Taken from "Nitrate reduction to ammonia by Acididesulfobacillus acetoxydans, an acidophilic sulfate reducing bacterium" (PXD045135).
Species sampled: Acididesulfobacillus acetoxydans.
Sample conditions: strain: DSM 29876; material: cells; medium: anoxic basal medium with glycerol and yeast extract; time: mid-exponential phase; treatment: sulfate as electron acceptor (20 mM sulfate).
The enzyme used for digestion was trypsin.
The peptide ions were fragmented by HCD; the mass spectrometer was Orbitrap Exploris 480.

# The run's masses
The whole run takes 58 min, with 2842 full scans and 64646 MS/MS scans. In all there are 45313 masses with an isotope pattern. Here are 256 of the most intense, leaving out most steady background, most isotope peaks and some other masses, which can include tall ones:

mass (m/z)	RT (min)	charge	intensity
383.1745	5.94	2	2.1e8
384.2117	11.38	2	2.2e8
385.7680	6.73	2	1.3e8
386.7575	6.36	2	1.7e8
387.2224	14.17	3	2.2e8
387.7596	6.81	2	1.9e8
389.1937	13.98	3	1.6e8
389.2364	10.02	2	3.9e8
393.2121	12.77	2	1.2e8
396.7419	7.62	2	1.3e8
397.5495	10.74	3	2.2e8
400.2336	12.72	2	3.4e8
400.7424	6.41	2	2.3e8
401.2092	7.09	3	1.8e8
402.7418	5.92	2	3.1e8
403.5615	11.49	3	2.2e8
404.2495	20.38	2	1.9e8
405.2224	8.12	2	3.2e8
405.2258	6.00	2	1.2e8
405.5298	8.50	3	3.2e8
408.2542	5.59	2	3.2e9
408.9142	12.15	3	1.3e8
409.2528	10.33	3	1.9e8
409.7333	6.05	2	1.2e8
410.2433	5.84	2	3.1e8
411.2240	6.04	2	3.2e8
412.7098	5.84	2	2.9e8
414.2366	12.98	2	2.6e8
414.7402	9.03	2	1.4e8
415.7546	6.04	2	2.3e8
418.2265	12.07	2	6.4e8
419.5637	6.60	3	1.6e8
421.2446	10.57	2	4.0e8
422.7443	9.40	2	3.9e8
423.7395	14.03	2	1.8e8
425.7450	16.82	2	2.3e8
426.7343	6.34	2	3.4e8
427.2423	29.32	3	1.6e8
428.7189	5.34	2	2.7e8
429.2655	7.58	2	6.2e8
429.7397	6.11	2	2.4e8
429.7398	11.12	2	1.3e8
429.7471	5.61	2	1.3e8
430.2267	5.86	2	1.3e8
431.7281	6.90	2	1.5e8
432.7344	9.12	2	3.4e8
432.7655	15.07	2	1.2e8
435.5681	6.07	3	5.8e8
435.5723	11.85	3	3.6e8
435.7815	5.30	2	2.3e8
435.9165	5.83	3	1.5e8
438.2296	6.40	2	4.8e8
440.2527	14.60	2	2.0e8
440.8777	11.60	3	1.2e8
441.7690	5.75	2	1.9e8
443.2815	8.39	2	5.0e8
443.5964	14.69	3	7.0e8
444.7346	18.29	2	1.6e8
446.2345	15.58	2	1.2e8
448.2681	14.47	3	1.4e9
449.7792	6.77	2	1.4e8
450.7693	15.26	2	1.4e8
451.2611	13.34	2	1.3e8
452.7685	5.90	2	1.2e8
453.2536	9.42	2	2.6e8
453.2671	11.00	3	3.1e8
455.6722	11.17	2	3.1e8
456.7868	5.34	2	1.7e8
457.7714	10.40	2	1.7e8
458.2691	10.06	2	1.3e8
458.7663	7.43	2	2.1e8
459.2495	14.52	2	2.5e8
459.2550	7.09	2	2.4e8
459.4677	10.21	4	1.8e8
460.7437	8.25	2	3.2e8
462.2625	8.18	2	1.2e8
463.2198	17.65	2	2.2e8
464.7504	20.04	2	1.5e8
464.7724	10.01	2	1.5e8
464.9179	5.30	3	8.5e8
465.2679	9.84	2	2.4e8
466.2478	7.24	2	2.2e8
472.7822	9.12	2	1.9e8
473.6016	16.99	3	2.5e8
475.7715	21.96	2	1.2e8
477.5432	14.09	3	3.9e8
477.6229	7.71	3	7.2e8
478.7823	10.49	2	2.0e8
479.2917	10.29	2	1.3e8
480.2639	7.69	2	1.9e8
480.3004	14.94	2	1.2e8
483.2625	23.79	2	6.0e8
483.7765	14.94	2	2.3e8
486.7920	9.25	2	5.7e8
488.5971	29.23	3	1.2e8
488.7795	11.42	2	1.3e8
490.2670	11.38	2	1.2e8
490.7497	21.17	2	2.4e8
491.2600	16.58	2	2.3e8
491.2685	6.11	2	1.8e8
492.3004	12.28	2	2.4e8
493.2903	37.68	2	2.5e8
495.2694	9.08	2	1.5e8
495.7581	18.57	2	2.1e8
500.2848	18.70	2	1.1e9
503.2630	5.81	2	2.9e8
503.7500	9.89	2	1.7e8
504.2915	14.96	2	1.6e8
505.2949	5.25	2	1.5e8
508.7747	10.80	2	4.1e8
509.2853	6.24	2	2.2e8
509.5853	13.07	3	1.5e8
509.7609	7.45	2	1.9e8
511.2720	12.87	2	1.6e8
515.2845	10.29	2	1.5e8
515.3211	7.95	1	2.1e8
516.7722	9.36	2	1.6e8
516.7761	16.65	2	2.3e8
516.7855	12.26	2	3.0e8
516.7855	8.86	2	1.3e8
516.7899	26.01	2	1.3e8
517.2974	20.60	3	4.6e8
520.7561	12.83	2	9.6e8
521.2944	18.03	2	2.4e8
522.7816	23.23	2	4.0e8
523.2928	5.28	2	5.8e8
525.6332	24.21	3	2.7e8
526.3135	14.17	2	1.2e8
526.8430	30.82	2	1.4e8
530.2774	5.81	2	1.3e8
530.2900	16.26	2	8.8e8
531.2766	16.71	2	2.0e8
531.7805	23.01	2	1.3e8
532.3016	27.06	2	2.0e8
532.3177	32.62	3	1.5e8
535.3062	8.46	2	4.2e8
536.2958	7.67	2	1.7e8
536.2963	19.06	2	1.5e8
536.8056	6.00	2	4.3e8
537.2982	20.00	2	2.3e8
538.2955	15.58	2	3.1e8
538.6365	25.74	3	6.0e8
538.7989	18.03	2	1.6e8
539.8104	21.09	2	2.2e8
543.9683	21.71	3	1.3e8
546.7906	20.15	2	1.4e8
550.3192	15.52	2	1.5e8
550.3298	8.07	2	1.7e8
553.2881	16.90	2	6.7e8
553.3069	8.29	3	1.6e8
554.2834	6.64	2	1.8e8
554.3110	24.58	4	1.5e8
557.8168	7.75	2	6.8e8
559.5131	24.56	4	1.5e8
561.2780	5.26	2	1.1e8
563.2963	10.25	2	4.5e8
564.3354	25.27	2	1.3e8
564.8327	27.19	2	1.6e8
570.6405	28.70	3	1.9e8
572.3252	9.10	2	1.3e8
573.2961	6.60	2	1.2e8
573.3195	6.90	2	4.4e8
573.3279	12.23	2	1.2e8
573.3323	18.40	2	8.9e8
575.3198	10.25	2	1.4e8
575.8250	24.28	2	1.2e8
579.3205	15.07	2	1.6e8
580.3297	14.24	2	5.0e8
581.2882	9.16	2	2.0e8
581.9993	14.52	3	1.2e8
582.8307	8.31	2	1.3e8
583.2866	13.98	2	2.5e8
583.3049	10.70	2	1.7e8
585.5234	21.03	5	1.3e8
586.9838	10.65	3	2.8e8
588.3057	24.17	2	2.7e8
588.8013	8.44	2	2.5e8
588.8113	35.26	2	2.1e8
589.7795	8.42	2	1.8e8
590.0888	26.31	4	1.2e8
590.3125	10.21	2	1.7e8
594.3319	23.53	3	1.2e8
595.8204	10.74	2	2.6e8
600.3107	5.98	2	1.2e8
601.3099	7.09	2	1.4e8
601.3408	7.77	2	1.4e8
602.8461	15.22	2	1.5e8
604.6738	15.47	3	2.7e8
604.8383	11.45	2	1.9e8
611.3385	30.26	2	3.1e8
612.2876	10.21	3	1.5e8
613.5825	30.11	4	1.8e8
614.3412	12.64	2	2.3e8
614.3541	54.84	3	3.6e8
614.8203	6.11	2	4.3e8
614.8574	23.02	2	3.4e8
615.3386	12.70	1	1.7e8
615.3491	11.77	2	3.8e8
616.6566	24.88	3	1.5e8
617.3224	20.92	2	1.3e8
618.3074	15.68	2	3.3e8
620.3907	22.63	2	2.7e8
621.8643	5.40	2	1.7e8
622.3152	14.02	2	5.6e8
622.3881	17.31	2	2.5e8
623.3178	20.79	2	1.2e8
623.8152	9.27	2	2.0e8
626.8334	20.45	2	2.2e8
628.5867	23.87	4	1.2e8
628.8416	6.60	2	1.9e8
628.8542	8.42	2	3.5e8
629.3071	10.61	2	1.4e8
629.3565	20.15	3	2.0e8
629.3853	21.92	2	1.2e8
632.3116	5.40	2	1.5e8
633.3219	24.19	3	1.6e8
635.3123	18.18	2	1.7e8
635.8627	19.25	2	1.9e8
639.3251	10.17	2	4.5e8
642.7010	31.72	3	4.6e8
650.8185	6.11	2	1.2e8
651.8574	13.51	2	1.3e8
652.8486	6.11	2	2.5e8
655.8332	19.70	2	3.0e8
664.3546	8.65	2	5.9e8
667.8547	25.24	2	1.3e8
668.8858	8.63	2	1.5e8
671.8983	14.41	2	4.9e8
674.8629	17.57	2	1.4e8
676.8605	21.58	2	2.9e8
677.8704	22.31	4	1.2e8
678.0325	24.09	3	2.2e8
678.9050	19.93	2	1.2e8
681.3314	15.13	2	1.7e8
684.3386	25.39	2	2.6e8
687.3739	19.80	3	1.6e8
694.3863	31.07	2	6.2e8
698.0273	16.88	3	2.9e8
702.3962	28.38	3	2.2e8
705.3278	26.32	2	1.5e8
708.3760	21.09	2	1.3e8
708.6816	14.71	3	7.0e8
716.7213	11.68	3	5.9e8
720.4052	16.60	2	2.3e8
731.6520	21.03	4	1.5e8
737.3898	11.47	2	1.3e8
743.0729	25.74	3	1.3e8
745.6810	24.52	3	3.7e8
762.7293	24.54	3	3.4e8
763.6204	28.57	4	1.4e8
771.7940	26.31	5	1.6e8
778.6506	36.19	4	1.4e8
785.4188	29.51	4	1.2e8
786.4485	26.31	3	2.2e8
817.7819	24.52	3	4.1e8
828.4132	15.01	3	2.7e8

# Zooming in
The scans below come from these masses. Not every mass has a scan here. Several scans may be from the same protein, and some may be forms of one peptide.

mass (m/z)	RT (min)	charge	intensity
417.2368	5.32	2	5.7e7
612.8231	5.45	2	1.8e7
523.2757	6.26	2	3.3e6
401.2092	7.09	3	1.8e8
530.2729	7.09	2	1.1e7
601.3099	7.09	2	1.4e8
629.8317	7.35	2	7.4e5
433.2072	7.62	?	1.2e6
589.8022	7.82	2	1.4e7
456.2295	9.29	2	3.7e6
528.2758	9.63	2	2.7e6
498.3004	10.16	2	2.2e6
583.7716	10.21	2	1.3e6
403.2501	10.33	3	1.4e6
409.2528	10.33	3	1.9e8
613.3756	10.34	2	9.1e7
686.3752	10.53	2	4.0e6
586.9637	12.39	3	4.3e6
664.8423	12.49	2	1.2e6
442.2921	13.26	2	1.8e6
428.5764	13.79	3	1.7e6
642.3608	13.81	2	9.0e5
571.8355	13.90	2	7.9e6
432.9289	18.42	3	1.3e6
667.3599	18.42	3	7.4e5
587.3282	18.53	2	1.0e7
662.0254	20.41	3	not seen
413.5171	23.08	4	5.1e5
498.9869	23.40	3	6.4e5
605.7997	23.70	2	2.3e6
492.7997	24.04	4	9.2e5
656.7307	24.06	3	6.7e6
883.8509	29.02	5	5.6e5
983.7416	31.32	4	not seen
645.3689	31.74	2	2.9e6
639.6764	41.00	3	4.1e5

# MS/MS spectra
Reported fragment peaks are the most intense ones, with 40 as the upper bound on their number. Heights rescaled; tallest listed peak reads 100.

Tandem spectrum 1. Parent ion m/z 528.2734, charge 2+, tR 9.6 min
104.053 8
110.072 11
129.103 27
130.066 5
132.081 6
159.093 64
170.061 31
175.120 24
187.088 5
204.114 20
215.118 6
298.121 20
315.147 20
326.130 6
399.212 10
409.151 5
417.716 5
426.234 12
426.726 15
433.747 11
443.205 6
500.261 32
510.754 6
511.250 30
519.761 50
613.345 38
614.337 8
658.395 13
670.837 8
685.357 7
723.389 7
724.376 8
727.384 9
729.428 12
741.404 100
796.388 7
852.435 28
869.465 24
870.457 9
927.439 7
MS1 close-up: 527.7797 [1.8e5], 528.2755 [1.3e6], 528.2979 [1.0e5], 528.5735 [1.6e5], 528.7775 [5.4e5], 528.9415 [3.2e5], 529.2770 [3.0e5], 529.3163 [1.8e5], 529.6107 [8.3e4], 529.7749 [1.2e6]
Proposed sequence: WQQLTSHR
Assignment confidence: confident, 99%
Other contenders: -
Annotated peaks: 175.120 -> y1; 399.212 -> y3; 500.261 -> y4; 613.345 -> y5; 741.404 -> y6; 869.465 -> y7; 315.147 -> b2; 443.205 -> b3; 723.389 -> y6-H2O; 724.376 -> y6-NH3; 852.435 -> y7-NH3; 426.234 -> y7-H2O^2+; 426.726 -> y7-NH3^2+; 298.121 -> b2-NH3; 519.761 -> parent-NH3^2+; 110.072 -> immonium H; 159.093 -> immonium W

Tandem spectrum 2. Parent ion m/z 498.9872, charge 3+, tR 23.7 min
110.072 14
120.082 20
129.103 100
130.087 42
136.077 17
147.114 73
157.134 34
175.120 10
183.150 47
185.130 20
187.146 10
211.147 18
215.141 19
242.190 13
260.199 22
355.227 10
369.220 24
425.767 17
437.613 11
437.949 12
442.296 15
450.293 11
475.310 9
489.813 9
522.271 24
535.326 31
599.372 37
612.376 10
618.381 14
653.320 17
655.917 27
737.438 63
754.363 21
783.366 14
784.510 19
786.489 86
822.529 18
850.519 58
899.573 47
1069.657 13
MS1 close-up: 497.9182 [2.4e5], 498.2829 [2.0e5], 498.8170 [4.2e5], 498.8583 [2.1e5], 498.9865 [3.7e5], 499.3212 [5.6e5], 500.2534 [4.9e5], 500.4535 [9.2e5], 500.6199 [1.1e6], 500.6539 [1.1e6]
Proposed sequence: ALLKADVSLRPALK
Assignment confidence: confident, 99%
Other contenders: -
Annotated peaks: 147.114 -> y1; 260.199 -> y2; 784.510 -> y7; 442.296 -> y8^2+; 535.326 -> y10^2+; 599.372 -> y11^2+; 655.917 -> y12^2+; 437.613 -> y12^3+; 475.310 -> y13^3+; 185.130 -> b2; 612.376 -> b6; 618.381 -> b12^2+; 129.103 -> y1-H2O; 130.087 -> y1-NH3; 242.190 -> y2-H2O; 157.134 -> a2; 437.949 -> y12^3+ M+1

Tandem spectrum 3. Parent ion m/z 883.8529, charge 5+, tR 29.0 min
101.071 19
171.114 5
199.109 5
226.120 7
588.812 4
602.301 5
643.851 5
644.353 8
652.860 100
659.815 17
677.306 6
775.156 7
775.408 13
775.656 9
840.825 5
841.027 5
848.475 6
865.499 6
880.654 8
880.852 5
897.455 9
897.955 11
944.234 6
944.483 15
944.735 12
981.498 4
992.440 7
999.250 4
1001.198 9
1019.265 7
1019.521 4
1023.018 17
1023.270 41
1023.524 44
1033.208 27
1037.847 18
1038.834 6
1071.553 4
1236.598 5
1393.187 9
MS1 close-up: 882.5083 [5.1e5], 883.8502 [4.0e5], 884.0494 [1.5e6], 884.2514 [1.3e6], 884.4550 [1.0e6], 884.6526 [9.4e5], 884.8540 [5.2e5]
Proposed sequence: TPQPAFPAQHQDPPGLESLMNPRPLFEDPGYRGSGKLQNK
Assignment confidence: tentative, 60%
Other contenders: -
Annotated peaks: 652.860 -> y12^2+; 1033.208 -> y28^3+; 1071.553 -> y29^3+; 199.109 -> b2; 602.301 -> b11^2+; 659.815 -> b12^2+; 1037.847 -> b28^3+; 643.851 -> y12-H2O^2+; 644.353 -> y12-NH3^2+; 944.483 -> y17-H2O^2+; 171.114 -> a2; 226.120 -> internal PQ; 677.306 -> internal PAQHQD; 101.071 -> immonium Q

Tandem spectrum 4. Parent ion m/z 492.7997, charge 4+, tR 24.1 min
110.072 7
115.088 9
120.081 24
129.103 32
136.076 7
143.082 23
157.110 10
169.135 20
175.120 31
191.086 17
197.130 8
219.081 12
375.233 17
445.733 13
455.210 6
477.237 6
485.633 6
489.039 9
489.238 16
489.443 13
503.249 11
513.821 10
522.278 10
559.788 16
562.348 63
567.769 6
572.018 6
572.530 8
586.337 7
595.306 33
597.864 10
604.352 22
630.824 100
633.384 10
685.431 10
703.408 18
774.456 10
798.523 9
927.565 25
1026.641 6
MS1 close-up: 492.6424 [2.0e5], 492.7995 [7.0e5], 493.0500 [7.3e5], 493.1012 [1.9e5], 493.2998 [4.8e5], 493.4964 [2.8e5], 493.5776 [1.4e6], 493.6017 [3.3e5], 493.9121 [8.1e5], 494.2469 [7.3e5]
Proposed sequence: KIGTFGVAAPVEIARPITK
Assignment confidence: fairly confident, 90%
Other contenders: -
Annotated peaks: 685.431 -> y6; 798.523 -> y7; 927.565 -> y8; 1026.641 -> y9; 513.821 -> y9^2+; 562.348 -> y10^2+; 375.233 -> y10^3+; 597.864 -> y11^2+; 633.384 -> y12^2+; 604.352 -> b6; 703.408 -> b7; 774.456 -> b8; 129.103 -> y1-H2O; 586.337 -> b6-H2O; 120.081 -> immonium F

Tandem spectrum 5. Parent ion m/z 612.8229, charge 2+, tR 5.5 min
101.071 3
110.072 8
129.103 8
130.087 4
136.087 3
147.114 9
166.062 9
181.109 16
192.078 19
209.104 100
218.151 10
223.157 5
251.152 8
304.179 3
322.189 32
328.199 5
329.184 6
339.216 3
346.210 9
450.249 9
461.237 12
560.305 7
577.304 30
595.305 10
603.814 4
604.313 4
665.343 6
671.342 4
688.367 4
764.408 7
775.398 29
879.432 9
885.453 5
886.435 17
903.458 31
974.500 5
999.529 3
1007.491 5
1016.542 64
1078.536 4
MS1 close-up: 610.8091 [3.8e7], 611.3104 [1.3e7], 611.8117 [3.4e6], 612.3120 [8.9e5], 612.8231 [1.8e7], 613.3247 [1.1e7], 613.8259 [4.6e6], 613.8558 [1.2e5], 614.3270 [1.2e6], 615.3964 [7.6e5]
Proposed sequence: AHLQSQVDQAK
Assignment confidence: confident, 99%
Other contenders: -
Annotated peaks: 147.114 -> y1; 218.151 -> y2; 346.210 -> y3; 461.237 -> y4; 560.305 -> y5; 688.367 -> y6; 775.398 -> y7; 903.458 -> y8; 1016.542 -> y9; 577.304 -> y10^2+; 209.104 -> b2; 322.189 -> b3; 450.249 -> b4; 665.343 -> b6; 764.408 -> b7; 879.432 -> b8; 1007.491 -> b9; 1078.536 -> b10; 129.103 -> y1-H2O; 130.087 -> y1-NH3; 328.199 -> y3-H2O; 329.184 -> y3-NH3; 671.342 -> y6-NH3; 885.453 -> y8-H2O; 886.435 -> y8-NH3; 304.179 -> b3-H2O; 181.109 -> a2; 603.814 -> parent-H2O^2+; 604.313 -> parent-NH3^2+; 223.157 -> internal HL-CO; 251.152 -> internal HL; 101.071 -> immonium Q; 110.072 -> immonium H

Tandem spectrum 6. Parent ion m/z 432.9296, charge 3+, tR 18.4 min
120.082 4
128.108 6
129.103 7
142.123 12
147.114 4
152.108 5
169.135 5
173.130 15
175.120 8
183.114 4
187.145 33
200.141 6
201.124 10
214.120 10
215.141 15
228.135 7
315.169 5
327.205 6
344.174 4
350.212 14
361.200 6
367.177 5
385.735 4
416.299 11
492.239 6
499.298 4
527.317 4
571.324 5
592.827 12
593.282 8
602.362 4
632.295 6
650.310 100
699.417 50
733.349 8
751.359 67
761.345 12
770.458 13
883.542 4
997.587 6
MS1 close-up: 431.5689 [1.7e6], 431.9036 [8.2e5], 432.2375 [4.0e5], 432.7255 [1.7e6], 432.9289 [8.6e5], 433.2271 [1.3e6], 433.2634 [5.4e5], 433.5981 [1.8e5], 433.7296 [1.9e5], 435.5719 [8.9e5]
Proposed sequence: VTVNLAPADLRK
Assignment confidence: confident, 99%
Other contenders: -
Annotated peaks: 147.114 -> y1; 152.108 -> y2^2+; 416.299 -> y3; 602.362 -> y5; 699.417 -> y6; 350.212 -> y6^2+; 770.458 -> y7; 385.735 -> y7^2+; 883.542 -> y8; 997.587 -> y9; 499.298 -> y9^2+; 201.124 -> b2; 527.317 -> b5; 129.103 -> y1-H2O; 200.141 -> y3-NH3^2+; 183.114 -> b2-H2O; 173.130 -> a2; 315.169 -> internal TVN; 327.205 -> internal VNL

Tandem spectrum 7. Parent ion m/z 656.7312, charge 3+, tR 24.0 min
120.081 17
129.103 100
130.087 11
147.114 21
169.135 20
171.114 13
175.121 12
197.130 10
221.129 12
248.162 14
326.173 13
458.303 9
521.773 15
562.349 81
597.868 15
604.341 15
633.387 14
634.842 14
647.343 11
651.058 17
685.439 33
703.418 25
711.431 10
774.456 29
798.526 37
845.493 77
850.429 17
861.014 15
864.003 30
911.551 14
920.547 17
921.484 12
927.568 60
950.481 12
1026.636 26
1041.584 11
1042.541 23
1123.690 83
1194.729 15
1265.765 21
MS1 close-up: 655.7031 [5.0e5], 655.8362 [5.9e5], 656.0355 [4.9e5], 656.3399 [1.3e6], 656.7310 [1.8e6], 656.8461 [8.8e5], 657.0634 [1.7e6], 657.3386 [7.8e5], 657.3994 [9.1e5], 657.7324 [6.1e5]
The same neutral mass as scan 4, in a different charge state and at about the same time. The peaks in common include scan 4's b8, y6, y7, y8, y9, y10^2+, y11^2+ and y12^2+.
Proposed sequence: KIGTFGVAAPVEIARPITK
Assignment confidence: confident, 99%
Other contenders: -
Annotated peaks: 147.114 -> y1; 248.162 -> y2; 458.303 -> y4; 685.439 -> y6; 798.526 -> y7; 927.568 -> y8; 1026.636 -> y9; 1123.690 -> y10; 562.349 -> y10^2+; 1194.729 -> y11; 597.868 -> y11^2+; 1265.765 -> y12; 633.387 -> y12^2+; 711.431 -> y14^2+; 864.003 -> y17^2+; 920.547 -> y18^2+; 703.418 -> b7; 774.456 -> b8; 845.493 -> b9; 861.014 -> b17^2+; 129.103 -> y1-H2O; 130.087 -> y1-NH3; 651.058 -> parent-NH3^3+; 169.135 -> internal PV-CO; 171.114 -> internal IG; 197.130 -> internal PV; 326.173 -> internal PVE; 120.081 -> immonium F

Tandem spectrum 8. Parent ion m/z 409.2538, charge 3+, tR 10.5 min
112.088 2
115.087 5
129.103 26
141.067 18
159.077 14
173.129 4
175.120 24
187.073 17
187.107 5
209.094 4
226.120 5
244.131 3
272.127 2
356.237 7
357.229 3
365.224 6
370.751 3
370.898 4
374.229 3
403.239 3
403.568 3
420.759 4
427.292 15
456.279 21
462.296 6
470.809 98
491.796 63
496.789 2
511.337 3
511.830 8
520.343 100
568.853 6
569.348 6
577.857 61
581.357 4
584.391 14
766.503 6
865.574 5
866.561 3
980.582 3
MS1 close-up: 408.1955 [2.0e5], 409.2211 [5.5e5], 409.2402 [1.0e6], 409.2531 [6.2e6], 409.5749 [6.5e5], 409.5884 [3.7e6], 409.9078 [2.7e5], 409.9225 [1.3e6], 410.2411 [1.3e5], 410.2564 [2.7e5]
Proposed sequence: ADVSLRPALKR
Assignment confidence: confident, 99%
Other contenders: -
Annotated peaks: 175.120 -> y1; 584.391 -> y5; 370.751 -> y6^2+; 427.292 -> y7^2+; 470.809 -> y8^2+; 520.343 -> y9^2+; 577.857 -> y10^2+; 187.073 -> b2; 462.296 -> y8-NH3^2+; 511.337 -> y9-H2O^2+; 511.830 -> y9-NH3^2+; 568.853 -> y10-H2O^2+; 569.348 -> y10-NH3^2+; 159.077 -> a2; 187.107 -> internal VS; 357.229 -> internal SLR; 112.088 -> immonium R-NH3

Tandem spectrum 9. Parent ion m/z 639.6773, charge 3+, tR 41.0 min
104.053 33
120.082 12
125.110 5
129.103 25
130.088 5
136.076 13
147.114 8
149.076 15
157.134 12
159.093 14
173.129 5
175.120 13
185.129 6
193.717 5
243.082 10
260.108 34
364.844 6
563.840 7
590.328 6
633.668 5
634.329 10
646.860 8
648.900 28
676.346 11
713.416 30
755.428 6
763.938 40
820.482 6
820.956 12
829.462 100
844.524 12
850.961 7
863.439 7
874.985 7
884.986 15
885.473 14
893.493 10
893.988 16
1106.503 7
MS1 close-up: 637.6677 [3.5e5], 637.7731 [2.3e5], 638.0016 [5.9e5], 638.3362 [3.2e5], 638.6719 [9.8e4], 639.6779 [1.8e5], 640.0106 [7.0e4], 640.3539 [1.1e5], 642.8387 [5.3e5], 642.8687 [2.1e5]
Proposed sequence: MQMTEGIANRIAELIAR
Assignment confidence: fairly confident, 90%
Other contenders: -
Annotated peaks: 175.120 -> y1; 563.840 -> y10^2+; 648.900 -> y12^2+; 713.416 -> y13^2+; 763.938 -> y14^2+; 829.462 -> y15^2+; 893.493 -> y16^2+; 260.108 -> b2; 755.428 -> y14-NH3^2+; 820.956 -> y15-NH3^2+; 884.986 -> y16-NH3^2+; 243.082 -> b2-NH3; 863.439 -> b16-NH3^2+; 633.668 -> parent-H2O^3+; 157.134 -> internal IA-CO; 185.129 -> internal IA; 104.053 -> immonium M; 893.988 -> y16^2+ M+1

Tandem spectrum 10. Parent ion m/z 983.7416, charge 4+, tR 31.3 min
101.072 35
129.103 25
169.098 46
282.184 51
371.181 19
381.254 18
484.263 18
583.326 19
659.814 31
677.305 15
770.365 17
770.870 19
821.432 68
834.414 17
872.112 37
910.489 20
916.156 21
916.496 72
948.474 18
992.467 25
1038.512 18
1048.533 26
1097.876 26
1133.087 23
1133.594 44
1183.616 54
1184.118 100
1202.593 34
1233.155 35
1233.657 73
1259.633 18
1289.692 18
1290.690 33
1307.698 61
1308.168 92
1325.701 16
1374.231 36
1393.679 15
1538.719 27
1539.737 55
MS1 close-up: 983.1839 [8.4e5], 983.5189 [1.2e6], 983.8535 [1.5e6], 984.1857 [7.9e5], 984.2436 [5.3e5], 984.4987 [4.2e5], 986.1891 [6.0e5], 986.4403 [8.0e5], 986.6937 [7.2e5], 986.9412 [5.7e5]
Proposed sequence: TPQPAFPAQHQDPPGLESLMNPRPLFEDPGYRGSGK
Assignment confidence: tentative, 60%
Other contenders: -
Annotated peaks: 821.432 -> y8; 872.112 -> y24^3+; 1202.593 -> y33^3+; 659.814 -> b12^2+; 129.103 -> y1-H2O; 101.072 -> immonium Q

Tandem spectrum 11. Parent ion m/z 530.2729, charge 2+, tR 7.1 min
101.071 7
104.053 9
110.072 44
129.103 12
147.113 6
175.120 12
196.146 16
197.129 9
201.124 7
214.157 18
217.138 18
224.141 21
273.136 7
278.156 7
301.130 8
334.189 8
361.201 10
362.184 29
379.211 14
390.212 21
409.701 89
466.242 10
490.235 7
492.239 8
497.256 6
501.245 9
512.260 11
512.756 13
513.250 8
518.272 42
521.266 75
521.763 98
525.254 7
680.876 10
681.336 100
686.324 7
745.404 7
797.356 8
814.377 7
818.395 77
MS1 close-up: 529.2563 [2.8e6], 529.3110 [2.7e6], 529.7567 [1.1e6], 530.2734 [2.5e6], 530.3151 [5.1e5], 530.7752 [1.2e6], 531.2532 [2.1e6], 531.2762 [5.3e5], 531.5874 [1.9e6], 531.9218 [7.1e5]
Proposed sequence: QLHYQGTGR
Assignment confidence: confident, 99%
Other contenders: -
Annotated peaks: 175.120 -> y1; 390.212 -> y4; 518.272 -> y5; 681.336 -> y6; 818.395 -> y7; 409.701 -> y7^2+; 466.242 -> y8^2+; 379.211 -> b3; 501.245 -> y5-NH3; 224.141 -> b2-H2O; 361.201 -> b3-H2O; 362.184 -> b3-NH3; 525.254 -> b4-NH3; 101.071 -> a1; 214.157 -> a2; 521.266 -> parent-H2O^2+; 521.763 -> parent-NH3^2+; 273.136 -> internal HY-CO; 301.130 -> internal HY; 110.072 -> immonium H

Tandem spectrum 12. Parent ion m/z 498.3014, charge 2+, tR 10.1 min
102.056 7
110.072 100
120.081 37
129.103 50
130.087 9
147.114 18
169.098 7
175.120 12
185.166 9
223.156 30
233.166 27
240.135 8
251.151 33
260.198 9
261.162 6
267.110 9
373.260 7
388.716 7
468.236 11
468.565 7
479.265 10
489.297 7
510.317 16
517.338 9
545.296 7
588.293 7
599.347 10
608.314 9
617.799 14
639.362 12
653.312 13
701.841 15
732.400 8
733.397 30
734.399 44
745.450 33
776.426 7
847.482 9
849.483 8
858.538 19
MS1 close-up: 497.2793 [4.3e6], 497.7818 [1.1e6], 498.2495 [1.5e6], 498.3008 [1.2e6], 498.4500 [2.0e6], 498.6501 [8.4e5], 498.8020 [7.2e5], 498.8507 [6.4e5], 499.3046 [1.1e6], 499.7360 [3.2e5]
Proposed sequence: HLLDEKLK
Assignment confidence: confident, 99%
Other contenders: -
Annotated peaks: 147.114 -> y1; 260.198 -> y2; 517.338 -> y4; 745.450 -> y6; 858.538 -> y7; 251.151 -> b2; 479.265 -> b4; 240.135 -> b4^2+; 608.314 -> b5; 849.483 -> b7; 129.103 -> y1-H2O; 130.087 -> y1-NH3; 223.156 -> a2; 489.297 -> parent-H2O^2+; 102.056 -> immonium E; 110.072 -> immonium H
Probably co-isolated: VLKDHEPEHPAAEEEHEHVVR (5+), giving 175.120 -> y1; 373.260 -> y3; 510.317 -> y4; 639.362 -> y5; 776.426 -> y6

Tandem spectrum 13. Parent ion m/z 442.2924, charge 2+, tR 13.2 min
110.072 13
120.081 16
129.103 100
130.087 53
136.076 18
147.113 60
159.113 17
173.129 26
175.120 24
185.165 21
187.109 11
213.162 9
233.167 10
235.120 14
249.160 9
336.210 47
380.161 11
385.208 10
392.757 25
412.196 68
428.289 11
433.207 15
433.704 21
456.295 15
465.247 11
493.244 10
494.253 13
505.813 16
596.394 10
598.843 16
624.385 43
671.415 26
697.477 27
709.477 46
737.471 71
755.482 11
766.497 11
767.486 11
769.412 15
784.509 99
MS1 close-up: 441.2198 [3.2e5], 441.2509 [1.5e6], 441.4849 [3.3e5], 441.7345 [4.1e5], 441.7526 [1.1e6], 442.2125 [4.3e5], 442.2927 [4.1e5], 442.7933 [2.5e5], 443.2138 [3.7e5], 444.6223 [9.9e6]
Proposed sequence: VSLRPALK
Assignment confidence: confident, 99%
Other contenders: -
Annotated peaks: 147.113 -> y1; 428.289 -> y4; 697.477 -> y6; 784.509 -> y7; 392.757 -> y7^2+; 187.109 -> b2; 456.295 -> b4; 624.385 -> b6; 737.471 -> b7; 129.103 -> y1-H2O; 130.087 -> y1-NH3; 766.497 -> y7-H2O; 767.486 -> y7-NH3; 159.113 -> a2; 596.394 -> a6; 709.477 -> a7

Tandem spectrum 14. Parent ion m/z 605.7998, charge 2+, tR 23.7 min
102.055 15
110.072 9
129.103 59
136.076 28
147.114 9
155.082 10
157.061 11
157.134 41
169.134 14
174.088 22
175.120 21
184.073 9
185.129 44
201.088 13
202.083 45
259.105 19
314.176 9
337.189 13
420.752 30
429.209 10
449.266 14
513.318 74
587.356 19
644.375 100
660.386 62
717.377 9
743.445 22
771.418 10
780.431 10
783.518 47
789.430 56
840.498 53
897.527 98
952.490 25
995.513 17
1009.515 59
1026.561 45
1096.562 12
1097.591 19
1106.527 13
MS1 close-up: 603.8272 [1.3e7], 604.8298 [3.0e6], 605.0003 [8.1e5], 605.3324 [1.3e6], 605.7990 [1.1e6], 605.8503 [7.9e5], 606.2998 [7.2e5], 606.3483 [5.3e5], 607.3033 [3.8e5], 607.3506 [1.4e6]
Proposed sequence: NSGYEFPLQR
Assignment confidence: confident, 99%
Other contenders: -
Annotated peaks: 175.120 -> y1; 513.318 -> y4; 660.386 -> y5; 789.430 -> y6; 952.490 -> y7; 1009.515 -> y8; 202.083 -> b2; 259.105 -> b3; 771.418 -> y6-H2O; 184.073 -> b2-H2O; 174.088 -> a2; 102.055 -> immonium E; 136.076 -> immonium Y
Probably co-isolated: LAEGPVGGELLR (2+), giving 185.129 -> b2; 587.356 -> y5; 644.375 -> y6; 743.445 -> y7; 840.498 -> y8; 1026.561 -> y10

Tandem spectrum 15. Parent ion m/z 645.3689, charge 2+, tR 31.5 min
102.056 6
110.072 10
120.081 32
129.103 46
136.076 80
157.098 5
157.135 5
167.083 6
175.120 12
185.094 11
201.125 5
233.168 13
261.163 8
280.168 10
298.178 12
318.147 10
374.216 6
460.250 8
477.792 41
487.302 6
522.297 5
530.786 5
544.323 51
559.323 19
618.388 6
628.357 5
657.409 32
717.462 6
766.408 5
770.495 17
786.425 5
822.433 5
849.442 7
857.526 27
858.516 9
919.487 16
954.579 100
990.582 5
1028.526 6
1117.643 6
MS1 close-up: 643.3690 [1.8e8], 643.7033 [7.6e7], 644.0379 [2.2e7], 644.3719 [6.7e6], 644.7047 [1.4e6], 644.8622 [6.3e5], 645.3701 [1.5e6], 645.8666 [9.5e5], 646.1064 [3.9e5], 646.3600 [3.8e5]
Proposed sequence: ATYPSLLGLAGAR
Assignment confidence: confident, 99%
Other contenders: -
Annotated peaks: 175.120 -> y1; 374.216 -> y4; 487.302 -> y5; 544.323 -> y6; 657.409 -> y7; 770.495 -> y8; 857.526 -> y9; 954.579 -> y10; 477.792 -> y10^2+; 1117.643 -> y11; 559.323 -> y11^2+; 318.147 -> b3-H2O; 157.098 -> internal PS-CO; 167.083 -> internal PS-H2O; 185.094 -> internal PS; 201.125 -> internal SL; 280.168 -> internal PSL-H2O; 298.178 -> internal PSL; 136.076 -> immonium Y

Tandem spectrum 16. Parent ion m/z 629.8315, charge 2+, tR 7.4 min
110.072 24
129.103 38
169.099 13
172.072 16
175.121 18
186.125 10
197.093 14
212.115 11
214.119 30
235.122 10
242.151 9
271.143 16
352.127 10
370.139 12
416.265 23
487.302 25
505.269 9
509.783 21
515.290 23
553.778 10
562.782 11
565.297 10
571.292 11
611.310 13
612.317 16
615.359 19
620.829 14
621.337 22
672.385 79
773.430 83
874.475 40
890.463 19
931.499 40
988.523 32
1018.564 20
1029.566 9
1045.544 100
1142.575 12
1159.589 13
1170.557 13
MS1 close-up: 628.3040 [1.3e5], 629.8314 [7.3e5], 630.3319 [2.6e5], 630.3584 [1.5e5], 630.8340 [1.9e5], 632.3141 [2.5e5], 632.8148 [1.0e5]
Proposed sequence: VNGGGTTGQAGALR
Assignment confidence: confident, 99%
Other contenders: -
Annotated peaks: 175.121 -> y1; 416.265 -> y4; 487.302 -> y5; 615.359 -> y6; 672.385 -> y7; 773.430 -> y8; 874.475 -> y9; 931.499 -> y10; 988.523 -> y11; 1045.544 -> y12; 1159.589 -> y13; 214.119 -> b2; 271.143 -> b3; 1142.575 -> y13-NH3; 571.292 -> y13-H2O^2+; 197.093 -> b2-NH3; 186.125 -> a2; 620.829 -> parent-H2O^2+; 172.072 -> internal NG; 242.151 -> internal GAL

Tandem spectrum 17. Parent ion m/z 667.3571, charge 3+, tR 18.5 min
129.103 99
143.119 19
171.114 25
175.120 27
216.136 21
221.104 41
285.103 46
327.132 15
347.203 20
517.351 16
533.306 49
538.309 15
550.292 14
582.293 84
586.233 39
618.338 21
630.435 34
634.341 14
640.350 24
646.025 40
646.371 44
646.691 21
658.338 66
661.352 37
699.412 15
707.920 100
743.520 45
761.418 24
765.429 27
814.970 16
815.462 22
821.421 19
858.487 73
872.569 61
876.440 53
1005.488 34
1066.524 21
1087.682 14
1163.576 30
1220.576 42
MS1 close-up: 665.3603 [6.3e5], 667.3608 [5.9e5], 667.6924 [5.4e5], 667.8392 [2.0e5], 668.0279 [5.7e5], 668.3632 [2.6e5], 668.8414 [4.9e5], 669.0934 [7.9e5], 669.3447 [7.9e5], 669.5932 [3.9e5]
Proposed sequence: M(ox)HSVDPTESKEILTRLK
Assignment confidence: confident, 99%
Other contenders: -
Annotated peaks: 517.351 -> y4; 630.435 -> y5; 743.520 -> y6; 872.569 -> y7; 1087.682 -> y9; 707.920 -> y12^2+; 765.429 -> y13^2+; 814.970 -> y14^2+; 858.487 -> y15^2+; 285.103 -> b2; 586.233 -> b5; 129.103 -> y1-H2O; 699.412 -> y12-NH3^2+; 221.104 -> b2-CH4SO; 646.025 -> parent-CH4SO^3+; 661.352 -> parent-H2O^3+
Probably co-isolated: IGGTEDDISVTAR (2+), giving 171.114 -> b2; 175.120 -> y1; 533.306 -> y5; 761.418 -> y7; 1005.488 -> y9; 1220.576 -> y12

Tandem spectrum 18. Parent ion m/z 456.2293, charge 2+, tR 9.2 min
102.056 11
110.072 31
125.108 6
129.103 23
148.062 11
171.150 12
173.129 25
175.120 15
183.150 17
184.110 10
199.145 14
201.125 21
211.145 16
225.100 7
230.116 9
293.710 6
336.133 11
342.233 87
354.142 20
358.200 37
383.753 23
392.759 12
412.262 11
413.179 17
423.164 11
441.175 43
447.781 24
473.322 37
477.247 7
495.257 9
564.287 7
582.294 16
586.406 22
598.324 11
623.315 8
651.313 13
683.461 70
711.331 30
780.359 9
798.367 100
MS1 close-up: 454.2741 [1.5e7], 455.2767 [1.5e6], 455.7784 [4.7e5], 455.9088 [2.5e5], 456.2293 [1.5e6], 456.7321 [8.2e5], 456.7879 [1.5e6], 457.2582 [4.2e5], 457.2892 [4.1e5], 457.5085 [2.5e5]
Proposed sequence: LSESHPIE
Assignment confidence: confident, 99%
Other contenders: -
Annotated peaks: 148.062 -> y1; 358.200 -> y3; 495.257 -> y4; 582.294 -> y5; 711.331 -> y6; 798.367 -> y7; 201.125 -> b2; 651.313 -> b6; 477.247 -> y4-H2O; 564.287 -> y5-H2O; 780.359 -> y7-H2O; 173.129 -> a2; 623.315 -> a6; 336.133 -> internal ESH-H2O; 354.142 -> internal ESH; 441.175 -> internal SESH; 102.056 -> immonium E; 110.072 -> immonium H

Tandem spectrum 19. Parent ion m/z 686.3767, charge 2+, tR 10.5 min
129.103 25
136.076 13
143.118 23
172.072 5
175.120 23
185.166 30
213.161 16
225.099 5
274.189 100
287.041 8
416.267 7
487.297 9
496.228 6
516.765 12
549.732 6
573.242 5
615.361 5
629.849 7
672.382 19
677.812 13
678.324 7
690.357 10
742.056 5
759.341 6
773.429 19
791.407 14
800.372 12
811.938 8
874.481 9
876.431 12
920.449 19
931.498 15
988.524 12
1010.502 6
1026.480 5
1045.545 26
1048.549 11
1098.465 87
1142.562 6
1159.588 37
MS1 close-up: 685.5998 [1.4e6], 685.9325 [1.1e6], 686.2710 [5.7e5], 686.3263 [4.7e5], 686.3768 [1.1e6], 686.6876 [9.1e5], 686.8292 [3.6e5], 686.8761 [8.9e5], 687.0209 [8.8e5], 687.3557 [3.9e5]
Against scan 16, the neutral mass is about 113.09 Da heavier. Recurring here: scan 16's y6, y7, y8, y9, y10, y11, y12 and y13.
Proposed sequence: LVNGGGTTGQAGALR
Assignment confidence: confident, 99%
Other contenders: -
Annotated peaks: 175.120 -> y1; 416.267 -> y4; 487.297 -> y5; 615.361 -> y6; 672.382 -> y7; 773.429 -> y8; 874.481 -> y9; 931.498 -> y10; 988.524 -> y11; 1045.545 -> y12; 1159.588 -> y13; 213.161 -> b2; 1142.562 -> y13-NH3; 185.166 -> a2; 172.072 -> internal GGG

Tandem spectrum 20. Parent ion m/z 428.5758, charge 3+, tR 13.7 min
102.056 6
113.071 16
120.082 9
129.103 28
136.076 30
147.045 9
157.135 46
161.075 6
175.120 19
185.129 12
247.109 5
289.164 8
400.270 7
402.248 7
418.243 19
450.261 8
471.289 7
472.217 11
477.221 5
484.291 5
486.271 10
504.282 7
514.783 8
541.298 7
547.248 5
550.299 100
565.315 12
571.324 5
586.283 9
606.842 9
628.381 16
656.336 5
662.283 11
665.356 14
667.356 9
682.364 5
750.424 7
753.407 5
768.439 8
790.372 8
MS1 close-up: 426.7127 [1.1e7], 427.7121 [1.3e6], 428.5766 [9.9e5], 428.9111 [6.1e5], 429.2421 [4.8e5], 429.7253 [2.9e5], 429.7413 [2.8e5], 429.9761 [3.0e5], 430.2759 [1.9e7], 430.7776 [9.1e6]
Proposed sequence: ALAERDPLTAAR
Assignment confidence: confident, 99%
Other contenders: -
Annotated peaks: 175.120 -> y1; 418.243 -> y4; 628.381 -> y6; 450.261 -> y8^2+; 514.783 -> y9^2+; 550.299 -> y10^2+; 606.842 -> y11^2+; 185.129 -> b2; 656.336 -> b6; 541.298 -> y10-H2O^2+; 157.135 -> a2; 472.217 -> internal AERD; 102.056 -> immonium E

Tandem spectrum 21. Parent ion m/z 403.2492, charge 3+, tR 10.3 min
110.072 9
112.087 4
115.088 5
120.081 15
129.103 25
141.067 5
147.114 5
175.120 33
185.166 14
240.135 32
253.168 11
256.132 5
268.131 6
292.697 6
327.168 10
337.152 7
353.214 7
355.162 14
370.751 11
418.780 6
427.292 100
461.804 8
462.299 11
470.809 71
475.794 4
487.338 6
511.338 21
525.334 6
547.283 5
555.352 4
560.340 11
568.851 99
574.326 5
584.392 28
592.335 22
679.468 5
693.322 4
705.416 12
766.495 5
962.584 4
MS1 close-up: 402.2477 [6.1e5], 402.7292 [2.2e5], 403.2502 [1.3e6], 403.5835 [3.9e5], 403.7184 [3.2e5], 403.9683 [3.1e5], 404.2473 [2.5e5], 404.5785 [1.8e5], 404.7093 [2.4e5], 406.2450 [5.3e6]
Proposed sequence: ADVS(-h2o)LRPALKR
Assignment confidence: tentative, 40%
Other contenders: AD(-h2o)VSLRPALKR (doubtful, 20%)
These differ only in where the modification sits.
Annotated peaks, assuming the first: 175.120 -> y1; 487.338 -> y4; 584.392 -> y5; 292.697 -> y5^2+; 370.751 -> y6^2+; 427.292 -> y7^2+; 461.804 -> y8^2+; 511.338 -> y9^2+; 568.851 -> y10^2+; 355.162 -> b4; 418.780 -> y7-NH3^2+; 560.340 -> y10-NH3^2+; 268.131 -> b3-H2O; 337.152 -> b4-H2O; 327.168 -> a4; 112.087 -> immonium R-NH3

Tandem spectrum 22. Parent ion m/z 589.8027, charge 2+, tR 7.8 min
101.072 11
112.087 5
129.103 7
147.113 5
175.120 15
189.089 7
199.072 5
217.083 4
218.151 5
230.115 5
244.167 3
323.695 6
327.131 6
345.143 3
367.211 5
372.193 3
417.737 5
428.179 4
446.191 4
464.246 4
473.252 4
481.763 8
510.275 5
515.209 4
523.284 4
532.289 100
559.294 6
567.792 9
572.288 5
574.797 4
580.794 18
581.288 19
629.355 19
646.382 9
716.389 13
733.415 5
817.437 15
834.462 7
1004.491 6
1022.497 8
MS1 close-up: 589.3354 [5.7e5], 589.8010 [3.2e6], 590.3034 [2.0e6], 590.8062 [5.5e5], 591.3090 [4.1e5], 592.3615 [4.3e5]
Proposed sequence: DTQTSPAFRR
Assignment confidence: confident, 99%
Other contenders: -
Annotated peaks: 175.120 -> y1; 646.382 -> y5; 323.695 -> y5^2+; 733.415 -> y6; 367.211 -> y6^2+; 834.462 -> y7; 417.737 -> y7^2+; 481.763 -> y8^2+; 532.289 -> y9^2+; 217.083 -> b2; 345.143 -> b3; 446.191 -> b4; 1004.491 -> b9; 629.355 -> y5-NH3; 716.389 -> y6-NH3; 817.437 -> y7-NH3; 473.252 -> y8-NH3^2+; 523.284 -> y9-H2O^2+; 199.072 -> b2-H2O; 327.131 -> b3-H2O; 428.179 -> b4-H2O; 515.209 -> b5-H2O; 189.089 -> a2; 580.794 -> parent-H2O^2+; 581.288 -> parent-NH3^2+; 230.115 -> internal TQ; 101.072 -> immonium Q; 112.087 -> immonium R-NH3

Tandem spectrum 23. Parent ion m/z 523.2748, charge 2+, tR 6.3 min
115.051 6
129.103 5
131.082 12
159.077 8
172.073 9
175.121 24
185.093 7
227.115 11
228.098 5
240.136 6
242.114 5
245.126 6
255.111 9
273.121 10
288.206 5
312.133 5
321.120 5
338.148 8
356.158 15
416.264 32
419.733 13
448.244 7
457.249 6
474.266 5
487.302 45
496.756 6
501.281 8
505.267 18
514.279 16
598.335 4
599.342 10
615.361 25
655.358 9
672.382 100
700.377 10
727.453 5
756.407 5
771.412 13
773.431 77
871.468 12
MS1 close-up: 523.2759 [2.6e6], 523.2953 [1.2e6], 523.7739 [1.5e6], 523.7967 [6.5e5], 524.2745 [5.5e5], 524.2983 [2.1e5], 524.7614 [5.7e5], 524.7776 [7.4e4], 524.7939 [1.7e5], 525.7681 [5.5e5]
Relative to scan 16, the neutral mass is about 213.11 Da lighter. The peaks in common include that scan's y1, y4, y5, y6, y7 and y8.
Proposed sequence: GGGTTGQAGALR
Assignment confidence: confident, 99%
Other contenders: -
Annotated peaks: 175.121 -> y1; 288.206 -> y2; 416.264 -> y4; 487.302 -> y5; 615.361 -> y6; 672.382 -> y7; 773.431 -> y8; 115.051 -> b2; 172.073 -> b3; 273.121 -> b4; 598.335 -> y6-NH3; 655.358 -> y7-NH3; 756.407 -> y8-NH3; 457.249 -> y10-H2O^2+; 255.111 -> b4-H2O; 356.158 -> b5-H2O; 245.126 -> a4; 131.082 -> internal GT-CO; 159.077 -> internal GT

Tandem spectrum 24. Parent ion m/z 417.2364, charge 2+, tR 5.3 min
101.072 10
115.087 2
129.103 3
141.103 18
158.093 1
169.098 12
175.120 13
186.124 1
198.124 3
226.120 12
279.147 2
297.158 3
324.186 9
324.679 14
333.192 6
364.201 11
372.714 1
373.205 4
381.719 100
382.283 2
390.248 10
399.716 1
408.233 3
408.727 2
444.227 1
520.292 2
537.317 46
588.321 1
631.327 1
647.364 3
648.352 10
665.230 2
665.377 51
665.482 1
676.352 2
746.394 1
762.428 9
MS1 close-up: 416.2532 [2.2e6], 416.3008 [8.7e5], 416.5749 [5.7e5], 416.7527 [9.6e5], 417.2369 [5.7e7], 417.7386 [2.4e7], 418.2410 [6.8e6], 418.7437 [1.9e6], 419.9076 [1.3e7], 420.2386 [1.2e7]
Proposed sequence: APQFSKR
Assignment confidence: confident, 99%
Other contenders: -
Annotated peaks: 175.120 -> y1; 390.248 -> y3; 537.317 -> y4; 665.377 -> y5; 333.192 -> y5^2+; 762.428 -> y6; 381.719 -> y6^2+; 169.098 -> b2; 297.158 -> b3; 444.227 -> b4; 158.093 -> y1-NH3; 520.292 -> y4-NH3; 647.364 -> y5-H2O; 648.352 -> y5-NH3; 324.186 -> y5-H2O^2+; 324.679 -> y5-NH3^2+; 372.714 -> y6-H2O^2+; 373.205 -> y6-NH3^2+; 279.147 -> b3-H2O; 141.103 -> a2; 408.233 -> parent-H2O^2+; 408.727 -> parent-NH3^2+; 198.124 -> internal PQ-CO; 226.120 -> internal PQ; 588.321 -> internal PQFSK; 101.072 -> immonium Q

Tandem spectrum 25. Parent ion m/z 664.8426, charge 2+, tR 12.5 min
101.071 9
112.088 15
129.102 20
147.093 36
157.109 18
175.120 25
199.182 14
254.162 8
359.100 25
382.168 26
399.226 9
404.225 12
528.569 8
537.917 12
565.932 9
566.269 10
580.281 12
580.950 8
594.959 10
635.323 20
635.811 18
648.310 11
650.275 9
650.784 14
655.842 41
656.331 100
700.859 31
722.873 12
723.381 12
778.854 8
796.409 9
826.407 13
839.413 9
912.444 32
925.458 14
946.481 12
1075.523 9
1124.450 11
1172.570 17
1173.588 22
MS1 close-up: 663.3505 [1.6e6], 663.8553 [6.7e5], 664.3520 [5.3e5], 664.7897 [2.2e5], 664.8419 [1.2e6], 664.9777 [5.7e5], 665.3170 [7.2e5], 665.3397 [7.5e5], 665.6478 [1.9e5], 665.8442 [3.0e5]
Proposed sequence: RPEWQVEQTR
Assignment confidence: confident, 99%
Other contenders: -
Annotated peaks: 175.120 -> y1; 404.225 -> y3; 946.481 -> y7; 1075.523 -> y8; 1172.570 -> y9; 254.162 -> b2; 796.409 -> b6; 925.458 -> b7; 157.109 -> y1-H2O; 655.842 -> parent-H2O^2+; 656.331 -> parent-NH3^2+; 101.071 -> immonium Q; 112.088 -> immonium R-NH3

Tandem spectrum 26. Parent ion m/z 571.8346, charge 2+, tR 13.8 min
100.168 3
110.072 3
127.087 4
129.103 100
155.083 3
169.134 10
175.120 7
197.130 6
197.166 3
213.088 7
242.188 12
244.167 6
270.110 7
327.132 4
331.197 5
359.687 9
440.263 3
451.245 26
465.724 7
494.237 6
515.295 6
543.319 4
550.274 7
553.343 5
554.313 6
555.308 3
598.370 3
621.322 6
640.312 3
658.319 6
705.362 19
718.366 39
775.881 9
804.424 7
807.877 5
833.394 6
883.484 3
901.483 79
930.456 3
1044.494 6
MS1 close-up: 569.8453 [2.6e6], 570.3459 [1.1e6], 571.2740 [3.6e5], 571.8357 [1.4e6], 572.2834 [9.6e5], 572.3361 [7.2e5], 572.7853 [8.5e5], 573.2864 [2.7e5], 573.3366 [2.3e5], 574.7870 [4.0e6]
Proposed sequence: LKPVSTWSPK
Assignment confidence: confident, 99%
Other contenders: -
Annotated peaks: 244.167 -> y2; 331.197 -> y3; 705.362 -> y6; 804.424 -> y7; 901.483 -> y8; 451.245 -> y8^2+; 515.295 -> y9^2+; 242.188 -> b2; 129.103 -> y1-H2O; 658.319 -> internal PVSTWS
Probably co-isolated: VGGPDPANNFR (2+), giving 175.120 -> y1; 550.274 -> y4; 718.366 -> y6; 833.394 -> y7; 1044.494 -> y10

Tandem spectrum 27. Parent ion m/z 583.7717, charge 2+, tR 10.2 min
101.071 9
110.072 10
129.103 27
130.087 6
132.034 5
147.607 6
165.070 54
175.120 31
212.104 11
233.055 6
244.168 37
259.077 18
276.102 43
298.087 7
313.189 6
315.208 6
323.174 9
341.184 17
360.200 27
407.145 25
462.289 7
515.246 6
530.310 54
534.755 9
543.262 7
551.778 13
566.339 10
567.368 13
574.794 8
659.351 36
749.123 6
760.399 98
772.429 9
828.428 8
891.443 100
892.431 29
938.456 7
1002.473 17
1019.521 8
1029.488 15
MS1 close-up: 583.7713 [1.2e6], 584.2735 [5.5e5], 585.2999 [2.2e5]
Proposed sequence: M(ox)QMTEGIANR
Assignment confidence: confident, 99%
Other contenders: -
Annotated peaks: 175.120 -> y1; 360.200 -> y3; 530.310 -> y5; 659.351 -> y6; 760.399 -> y7; 891.443 -> y8; 276.102 -> b2; 407.145 -> b3; 1002.473 -> y9-NH3; 212.104 -> b2-CH4SO; 259.077 -> b2-NH3; 101.071 -> immonium Q

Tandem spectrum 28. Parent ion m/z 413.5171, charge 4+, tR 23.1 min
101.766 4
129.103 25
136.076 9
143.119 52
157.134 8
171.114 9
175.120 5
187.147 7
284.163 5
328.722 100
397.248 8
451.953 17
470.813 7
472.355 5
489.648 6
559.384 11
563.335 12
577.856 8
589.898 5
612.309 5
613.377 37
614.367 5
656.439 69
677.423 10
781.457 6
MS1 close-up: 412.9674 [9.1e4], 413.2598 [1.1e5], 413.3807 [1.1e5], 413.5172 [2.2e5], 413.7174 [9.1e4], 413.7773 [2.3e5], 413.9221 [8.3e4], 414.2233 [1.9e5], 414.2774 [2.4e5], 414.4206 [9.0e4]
Against scan 2, the neutral mass is about 156.10 Da heavier. Shifted by that mass, divided by the ion's charge: that scan's y10^2+ to 613.377 (y11^2+ here), y11^2+ to 677.423 (y12^2+ here), y12^3+ to 489.648 (y13^3+ here).
Proposed sequence: ALLKADVSLRPALKR
Assignment confidence: fairly confident, 90%
Other contenders: -
Annotated peaks: 175.120 -> y1; 470.813 -> y8^2+; 577.856 -> y10^2+; 613.377 -> y11^2+; 677.423 -> y12^2+; 451.953 -> y12^3+; 489.648 -> y13^3+; 781.457 -> b8-NH3; 157.134 -> a2

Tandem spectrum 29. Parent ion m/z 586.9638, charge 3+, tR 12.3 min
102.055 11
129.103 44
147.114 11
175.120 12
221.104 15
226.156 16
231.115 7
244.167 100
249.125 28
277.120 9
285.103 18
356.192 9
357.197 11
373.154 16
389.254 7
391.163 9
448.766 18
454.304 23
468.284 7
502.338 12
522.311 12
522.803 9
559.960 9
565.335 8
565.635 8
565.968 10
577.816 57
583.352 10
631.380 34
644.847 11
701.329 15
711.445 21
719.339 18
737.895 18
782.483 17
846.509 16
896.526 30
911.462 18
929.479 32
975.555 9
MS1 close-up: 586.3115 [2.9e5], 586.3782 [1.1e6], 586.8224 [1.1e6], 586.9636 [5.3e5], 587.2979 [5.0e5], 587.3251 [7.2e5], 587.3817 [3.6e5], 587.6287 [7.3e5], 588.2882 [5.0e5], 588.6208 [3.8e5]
Relative to scan 17, the neutral mass is about 241.18 Da lighter. The peaks in common include scan 17's b2. Shifted by that mass, divided by the ion's charge: that scan's y5 to 389.254 (y3 here), y6 to 502.338 (y4 here), y7 to 631.380 (y5 here), y9 to 846.509 (y7 here), y13^2+ to 644.847 (y11^2+ here).
Proposed sequence: M(ox)HSVDPTESKEILTR
Assignment confidence: confident, 99%
Other contenders: -
Annotated peaks: 175.120 -> y1; 389.254 -> y3; 502.338 -> y4; 631.380 -> y5; 846.509 -> y7; 975.555 -> y8; 644.847 -> y11^2+; 737.895 -> y13^2+; 285.103 -> b2; 221.104 -> b2-CH4SO; 565.635 -> parent-CH4SO^3+; 102.055 -> immonium E; 565.968 -> parent-CH4SO^3+ M+1
Probably co-isolated: EFNAKEPLPK (2+), giving 147.114 -> y1; 244.167 -> y2; 277.120 -> b2; 391.163 -> b3; 454.304 -> y4; 583.352 -> y5; 711.445 -> y6; 719.339 -> b6; 782.483 -> y7; 896.526 -> y8; 929.479 -> b8

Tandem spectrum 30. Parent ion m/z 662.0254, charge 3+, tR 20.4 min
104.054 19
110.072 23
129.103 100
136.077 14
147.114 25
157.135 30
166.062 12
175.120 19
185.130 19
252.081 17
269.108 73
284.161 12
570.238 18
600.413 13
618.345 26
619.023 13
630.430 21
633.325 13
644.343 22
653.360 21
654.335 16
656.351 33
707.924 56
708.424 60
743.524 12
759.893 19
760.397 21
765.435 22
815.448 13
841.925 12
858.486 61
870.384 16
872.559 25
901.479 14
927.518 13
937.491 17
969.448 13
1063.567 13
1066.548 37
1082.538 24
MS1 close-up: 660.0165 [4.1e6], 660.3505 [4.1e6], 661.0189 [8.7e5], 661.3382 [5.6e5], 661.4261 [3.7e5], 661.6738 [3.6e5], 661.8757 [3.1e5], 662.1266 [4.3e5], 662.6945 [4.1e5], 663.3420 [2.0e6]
Compared with scan 17, this peptide measures about 16.00 Da lighter. Recurring here: that scan's y5, y6, y7, y12^2+, y13^2+ and y15^2+. Moved by the same mass: that scan's b2 to 269.108, b5 to 570.238.
Proposed sequence: MHSVDPTESKEILTRLK
Assignment confidence: fairly confident, 90%
Other contenders: -
Annotated peaks: 147.114 -> y1; 630.430 -> y5; 743.524 -> y6; 872.559 -> y7; 707.924 -> y12^2+; 765.435 -> y13^2+; 858.486 -> y15^2+; 618.345 -> y16^3+; 269.108 -> b2; 570.238 -> b5; 129.103 -> y1-H2O; 656.351 -> parent-NH3^3+; 104.054 -> immonium M; 110.072 -> immonium H; 708.424 -> y12^2+ M+1

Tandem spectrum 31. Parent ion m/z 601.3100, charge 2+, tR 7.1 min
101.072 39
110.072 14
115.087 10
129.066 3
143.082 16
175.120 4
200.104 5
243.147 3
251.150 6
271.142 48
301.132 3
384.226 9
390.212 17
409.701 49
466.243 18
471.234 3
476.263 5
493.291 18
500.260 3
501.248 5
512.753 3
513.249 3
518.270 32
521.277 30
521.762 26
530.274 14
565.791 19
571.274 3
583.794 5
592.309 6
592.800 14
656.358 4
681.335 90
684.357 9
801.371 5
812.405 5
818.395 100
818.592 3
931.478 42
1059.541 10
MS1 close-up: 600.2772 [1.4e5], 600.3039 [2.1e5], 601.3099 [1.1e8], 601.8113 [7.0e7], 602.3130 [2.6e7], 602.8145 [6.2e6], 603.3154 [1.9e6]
Against scan 11, this peptide measures about 142.07 Da heavier. The two peak together, so the shorter may have broken off the longer in the ion source. Recurring here: that scan's y1, y4, y5, y6, y7, y7^2+ and y8^2+.
Proposed sequence: AAQLHYQGTGR
Assignment confidence: confident, 99%
Other contenders: -
Annotated peaks: 175.120 -> y1; 390.212 -> y4; 518.270 -> y5; 681.335 -> y6; 818.395 -> y7; 409.701 -> y7^2+; 931.478 -> y8; 466.243 -> y8^2+; 1059.541 -> y9; 530.274 -> y9^2+; 565.791 -> y10^2+; 143.082 -> b2; 271.142 -> b3; 384.226 -> b4; 684.357 -> b6; 812.405 -> b7; 500.260 -> y5-H2O; 501.248 -> y5-NH3; 801.371 -> y7-NH3; 521.762 -> y9-NH3^2+; 115.087 -> a2; 243.147 -> a3; 656.358 -> a6; 592.309 -> parent-H2O^2+; 592.800 -> parent-NH3^2+; 200.104 -> internal AQ; 251.150 -> internal LH; 301.132 -> internal HY; 101.072 -> immonium Q; 110.072 -> immonium H

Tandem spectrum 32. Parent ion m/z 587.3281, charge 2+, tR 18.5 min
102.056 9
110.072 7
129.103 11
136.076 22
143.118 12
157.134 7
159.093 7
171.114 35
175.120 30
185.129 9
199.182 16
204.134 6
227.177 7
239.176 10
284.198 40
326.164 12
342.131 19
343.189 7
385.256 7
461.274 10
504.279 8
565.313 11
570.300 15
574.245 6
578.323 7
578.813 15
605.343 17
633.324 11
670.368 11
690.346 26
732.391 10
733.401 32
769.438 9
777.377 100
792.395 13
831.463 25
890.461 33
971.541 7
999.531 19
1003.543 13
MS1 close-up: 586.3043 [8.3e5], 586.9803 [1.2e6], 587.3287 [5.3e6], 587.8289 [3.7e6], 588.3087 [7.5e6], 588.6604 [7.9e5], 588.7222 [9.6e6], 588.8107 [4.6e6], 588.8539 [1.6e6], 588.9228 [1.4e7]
Proposed sequence: VALISGGDSGIGK
Assignment confidence: confident, 99%
Other contenders: -
Annotated peaks: 204.134 -> y2; 461.274 -> y5; 633.324 -> y7; 690.346 -> y8; 777.377 -> y9; 890.461 -> y10; 1003.543 -> y11; 171.114 -> b2; 284.198 -> b3; 129.103 -> y1-H2O; 143.118 -> a2; 578.323 -> parent-H2O^2+; 578.813 -> parent-NH3^2+; 157.134 -> internal AL-CO; 185.129 -> internal AL; 199.182 -> internal LI-CO; 227.177 -> internal LI
Probably co-isolated: WRVVEVTER (2+), giving 175.120 -> y1; 343.189 -> b2; 504.279 -> y4; 670.368 -> b5; 732.391 -> y6; 769.438 -> b6; 831.463 -> y7; 999.531 -> b8

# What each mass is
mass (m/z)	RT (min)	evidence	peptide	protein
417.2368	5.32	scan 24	APQFSKR	rpsI
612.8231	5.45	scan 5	AHLQSQVDQAK	Farnesyl diphosphate synthase (A0A8S0XC72)
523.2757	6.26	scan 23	GGGTTGQAGALR	rpsI
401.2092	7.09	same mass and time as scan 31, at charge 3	AAQLHYQGTGR	rpsI
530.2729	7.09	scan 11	QLHYQGTGR	rpsI
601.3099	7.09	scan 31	AAQLHYQGTGR	rpsI
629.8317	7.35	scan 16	VNGGGTTGQAGALR	rpsI
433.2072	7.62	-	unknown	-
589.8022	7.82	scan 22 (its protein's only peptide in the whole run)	DTQTSPAFRR	Uncharacterized protein (A0A8S0Y2V4) (rests on one peptide)
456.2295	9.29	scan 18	LSESHPIE	Bacterial regulatory proteins, tetR family (A0A8S0WQJ0)
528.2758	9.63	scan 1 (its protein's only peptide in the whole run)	WQQLTSHR	NAD dependent epimerase/dehydratase family (A0A8S0W7B4) (rests on one peptide)
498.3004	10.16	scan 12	HLLDEKLK	Penicillinase repressor (A0A8S0XAQ8)
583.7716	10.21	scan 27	M(ox)QMTEGIANR	Methyl-accepting chemotaxis protein (MCP) signalling domain (A0A8S0Y064)
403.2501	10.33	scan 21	ADVS(-h2o)LRPALKR (only a guess)	rpsI, if the peptide is right
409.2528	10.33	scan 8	ADVSLRPALKR	rpsI
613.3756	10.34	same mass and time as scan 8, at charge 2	ADVSLRPALKR	rpsI
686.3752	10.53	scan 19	LVNGGGTTGQAGALR	rpsI
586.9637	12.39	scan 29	M(ox)HSVDPTESKEILTR	Metal-sensitive transcriptional repressor (A0A8S0XCA2)
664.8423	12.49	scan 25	RPEWQVEQTR	Bacterial regulatory proteins, tetR family (A0A8S0WQJ0)
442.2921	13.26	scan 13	VSLRPALK	rpsI
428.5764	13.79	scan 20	ALAERDPLTAAR	miaA
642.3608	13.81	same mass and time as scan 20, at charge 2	ALAERDPLTAAR	miaA
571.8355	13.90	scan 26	LKPVSTWSPK	Penicillinase repressor (A0A8S0XAQ8)
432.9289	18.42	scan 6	VTVNLAPADLRK	Competence protein ComM (A0A8S0XCN3)
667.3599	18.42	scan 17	M(ox)HSVDPTESKEILTRLK	Metal-sensitive transcriptional repressor (A0A8S0XCA2)
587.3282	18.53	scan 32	VALISGGDSGIGK	General stress protein 39 (A0A8S0XBU5)
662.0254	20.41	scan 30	MHSVDPTESKEILTRLK	Metal-sensitive transcriptional repressor (A0A8S0XCA2)
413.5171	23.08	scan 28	ALLKADVSLRPALKR	rpsI
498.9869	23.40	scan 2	ALLKADVSLRPALK	rpsI
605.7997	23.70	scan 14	NSGYEFPLQR	Competence protein ComM (A0A8S0XCN3)
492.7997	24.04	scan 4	KIGTFGVAAPVEIARPITK	Methyl-accepting chemotaxis protein (MCP) signalling domain (A0A8S0Y064)
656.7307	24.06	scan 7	KIGTFGVAAPVEIARPITK	Methyl-accepting chemotaxis protein (MCP) signalling domain (A0A8S0Y064)
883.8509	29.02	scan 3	TPQPAFPAQHQDPPGLESLMNPRPLFEDPGYRGSGKLQNK (uncertain)	General stress protein 39 (A0A8S0XBU5), if the peptide is right
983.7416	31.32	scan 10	TPQPAFPAQHQDPPGLESLMNPRPLFEDPGYRGSGK (uncertain)	General stress protein 39 (A0A8S0XBU5), if the peptide is right
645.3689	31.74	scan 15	ATYPSLLGLAGAR	Farnesyl diphosphate synthase (A0A8S0XC72)
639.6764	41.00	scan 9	MQMTEGIANRIAELIAR	Methyl-accepting chemotaxis protein (MCP) signalling domain (A0A8S0Y064)

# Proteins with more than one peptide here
- Scans 2, 8, 11, 13, 16, 19, 23, 24, 28 and 31: 10 peptides of Small ribosomal subunit protein uS9 (rpsI, A0A8S0W201). These scans cover residues 2-12, 67-81, 87-101 and 125-131 of its 131 residues. Scan 21 may belong here too.
- Scans 4, 7, 9 and 27: 3 peptides of Methyl-accepting chemotaxis protein (MCP) signalling domain (DEACI_0168, A0A8S0Y064). These scans cover residues 1-17 and 87-105 of its 285 residues.
- Scans 5 and 15: 2 peptides of Farnesyl diphosphate synthase (DEACI_2516, A0A8S0XC72). These scans cover residues 244-267 of its 292 residues.
- Scans 6 and 14: 2 peptides of Competence protein ComM (DEACI_3345, A0A8S0XCN3). These scans cover residues 54-75 of its 523 residues.
- Scans 12 and 26: 2 peptides of Penicillinase repressor (DEACI_0898, A0A8S0XAQ8). These scans cover residues 34-43 and 118-125 of its 125 residues.
- Scans 17, 29 and 30: 2 peptides of Metal-sensitive transcriptional repressor (DEACI_2022, A0A8S0XCA2). These scans cover residues 1-17 of its 92 residues.
- Scans 18 and 25: 2 peptides of Bacterial regulatory proteins, tetR family (DEACI_3333, A0A8S0WQJ0). These scans cover residues 5-14 and 213-220 of its 220 residues.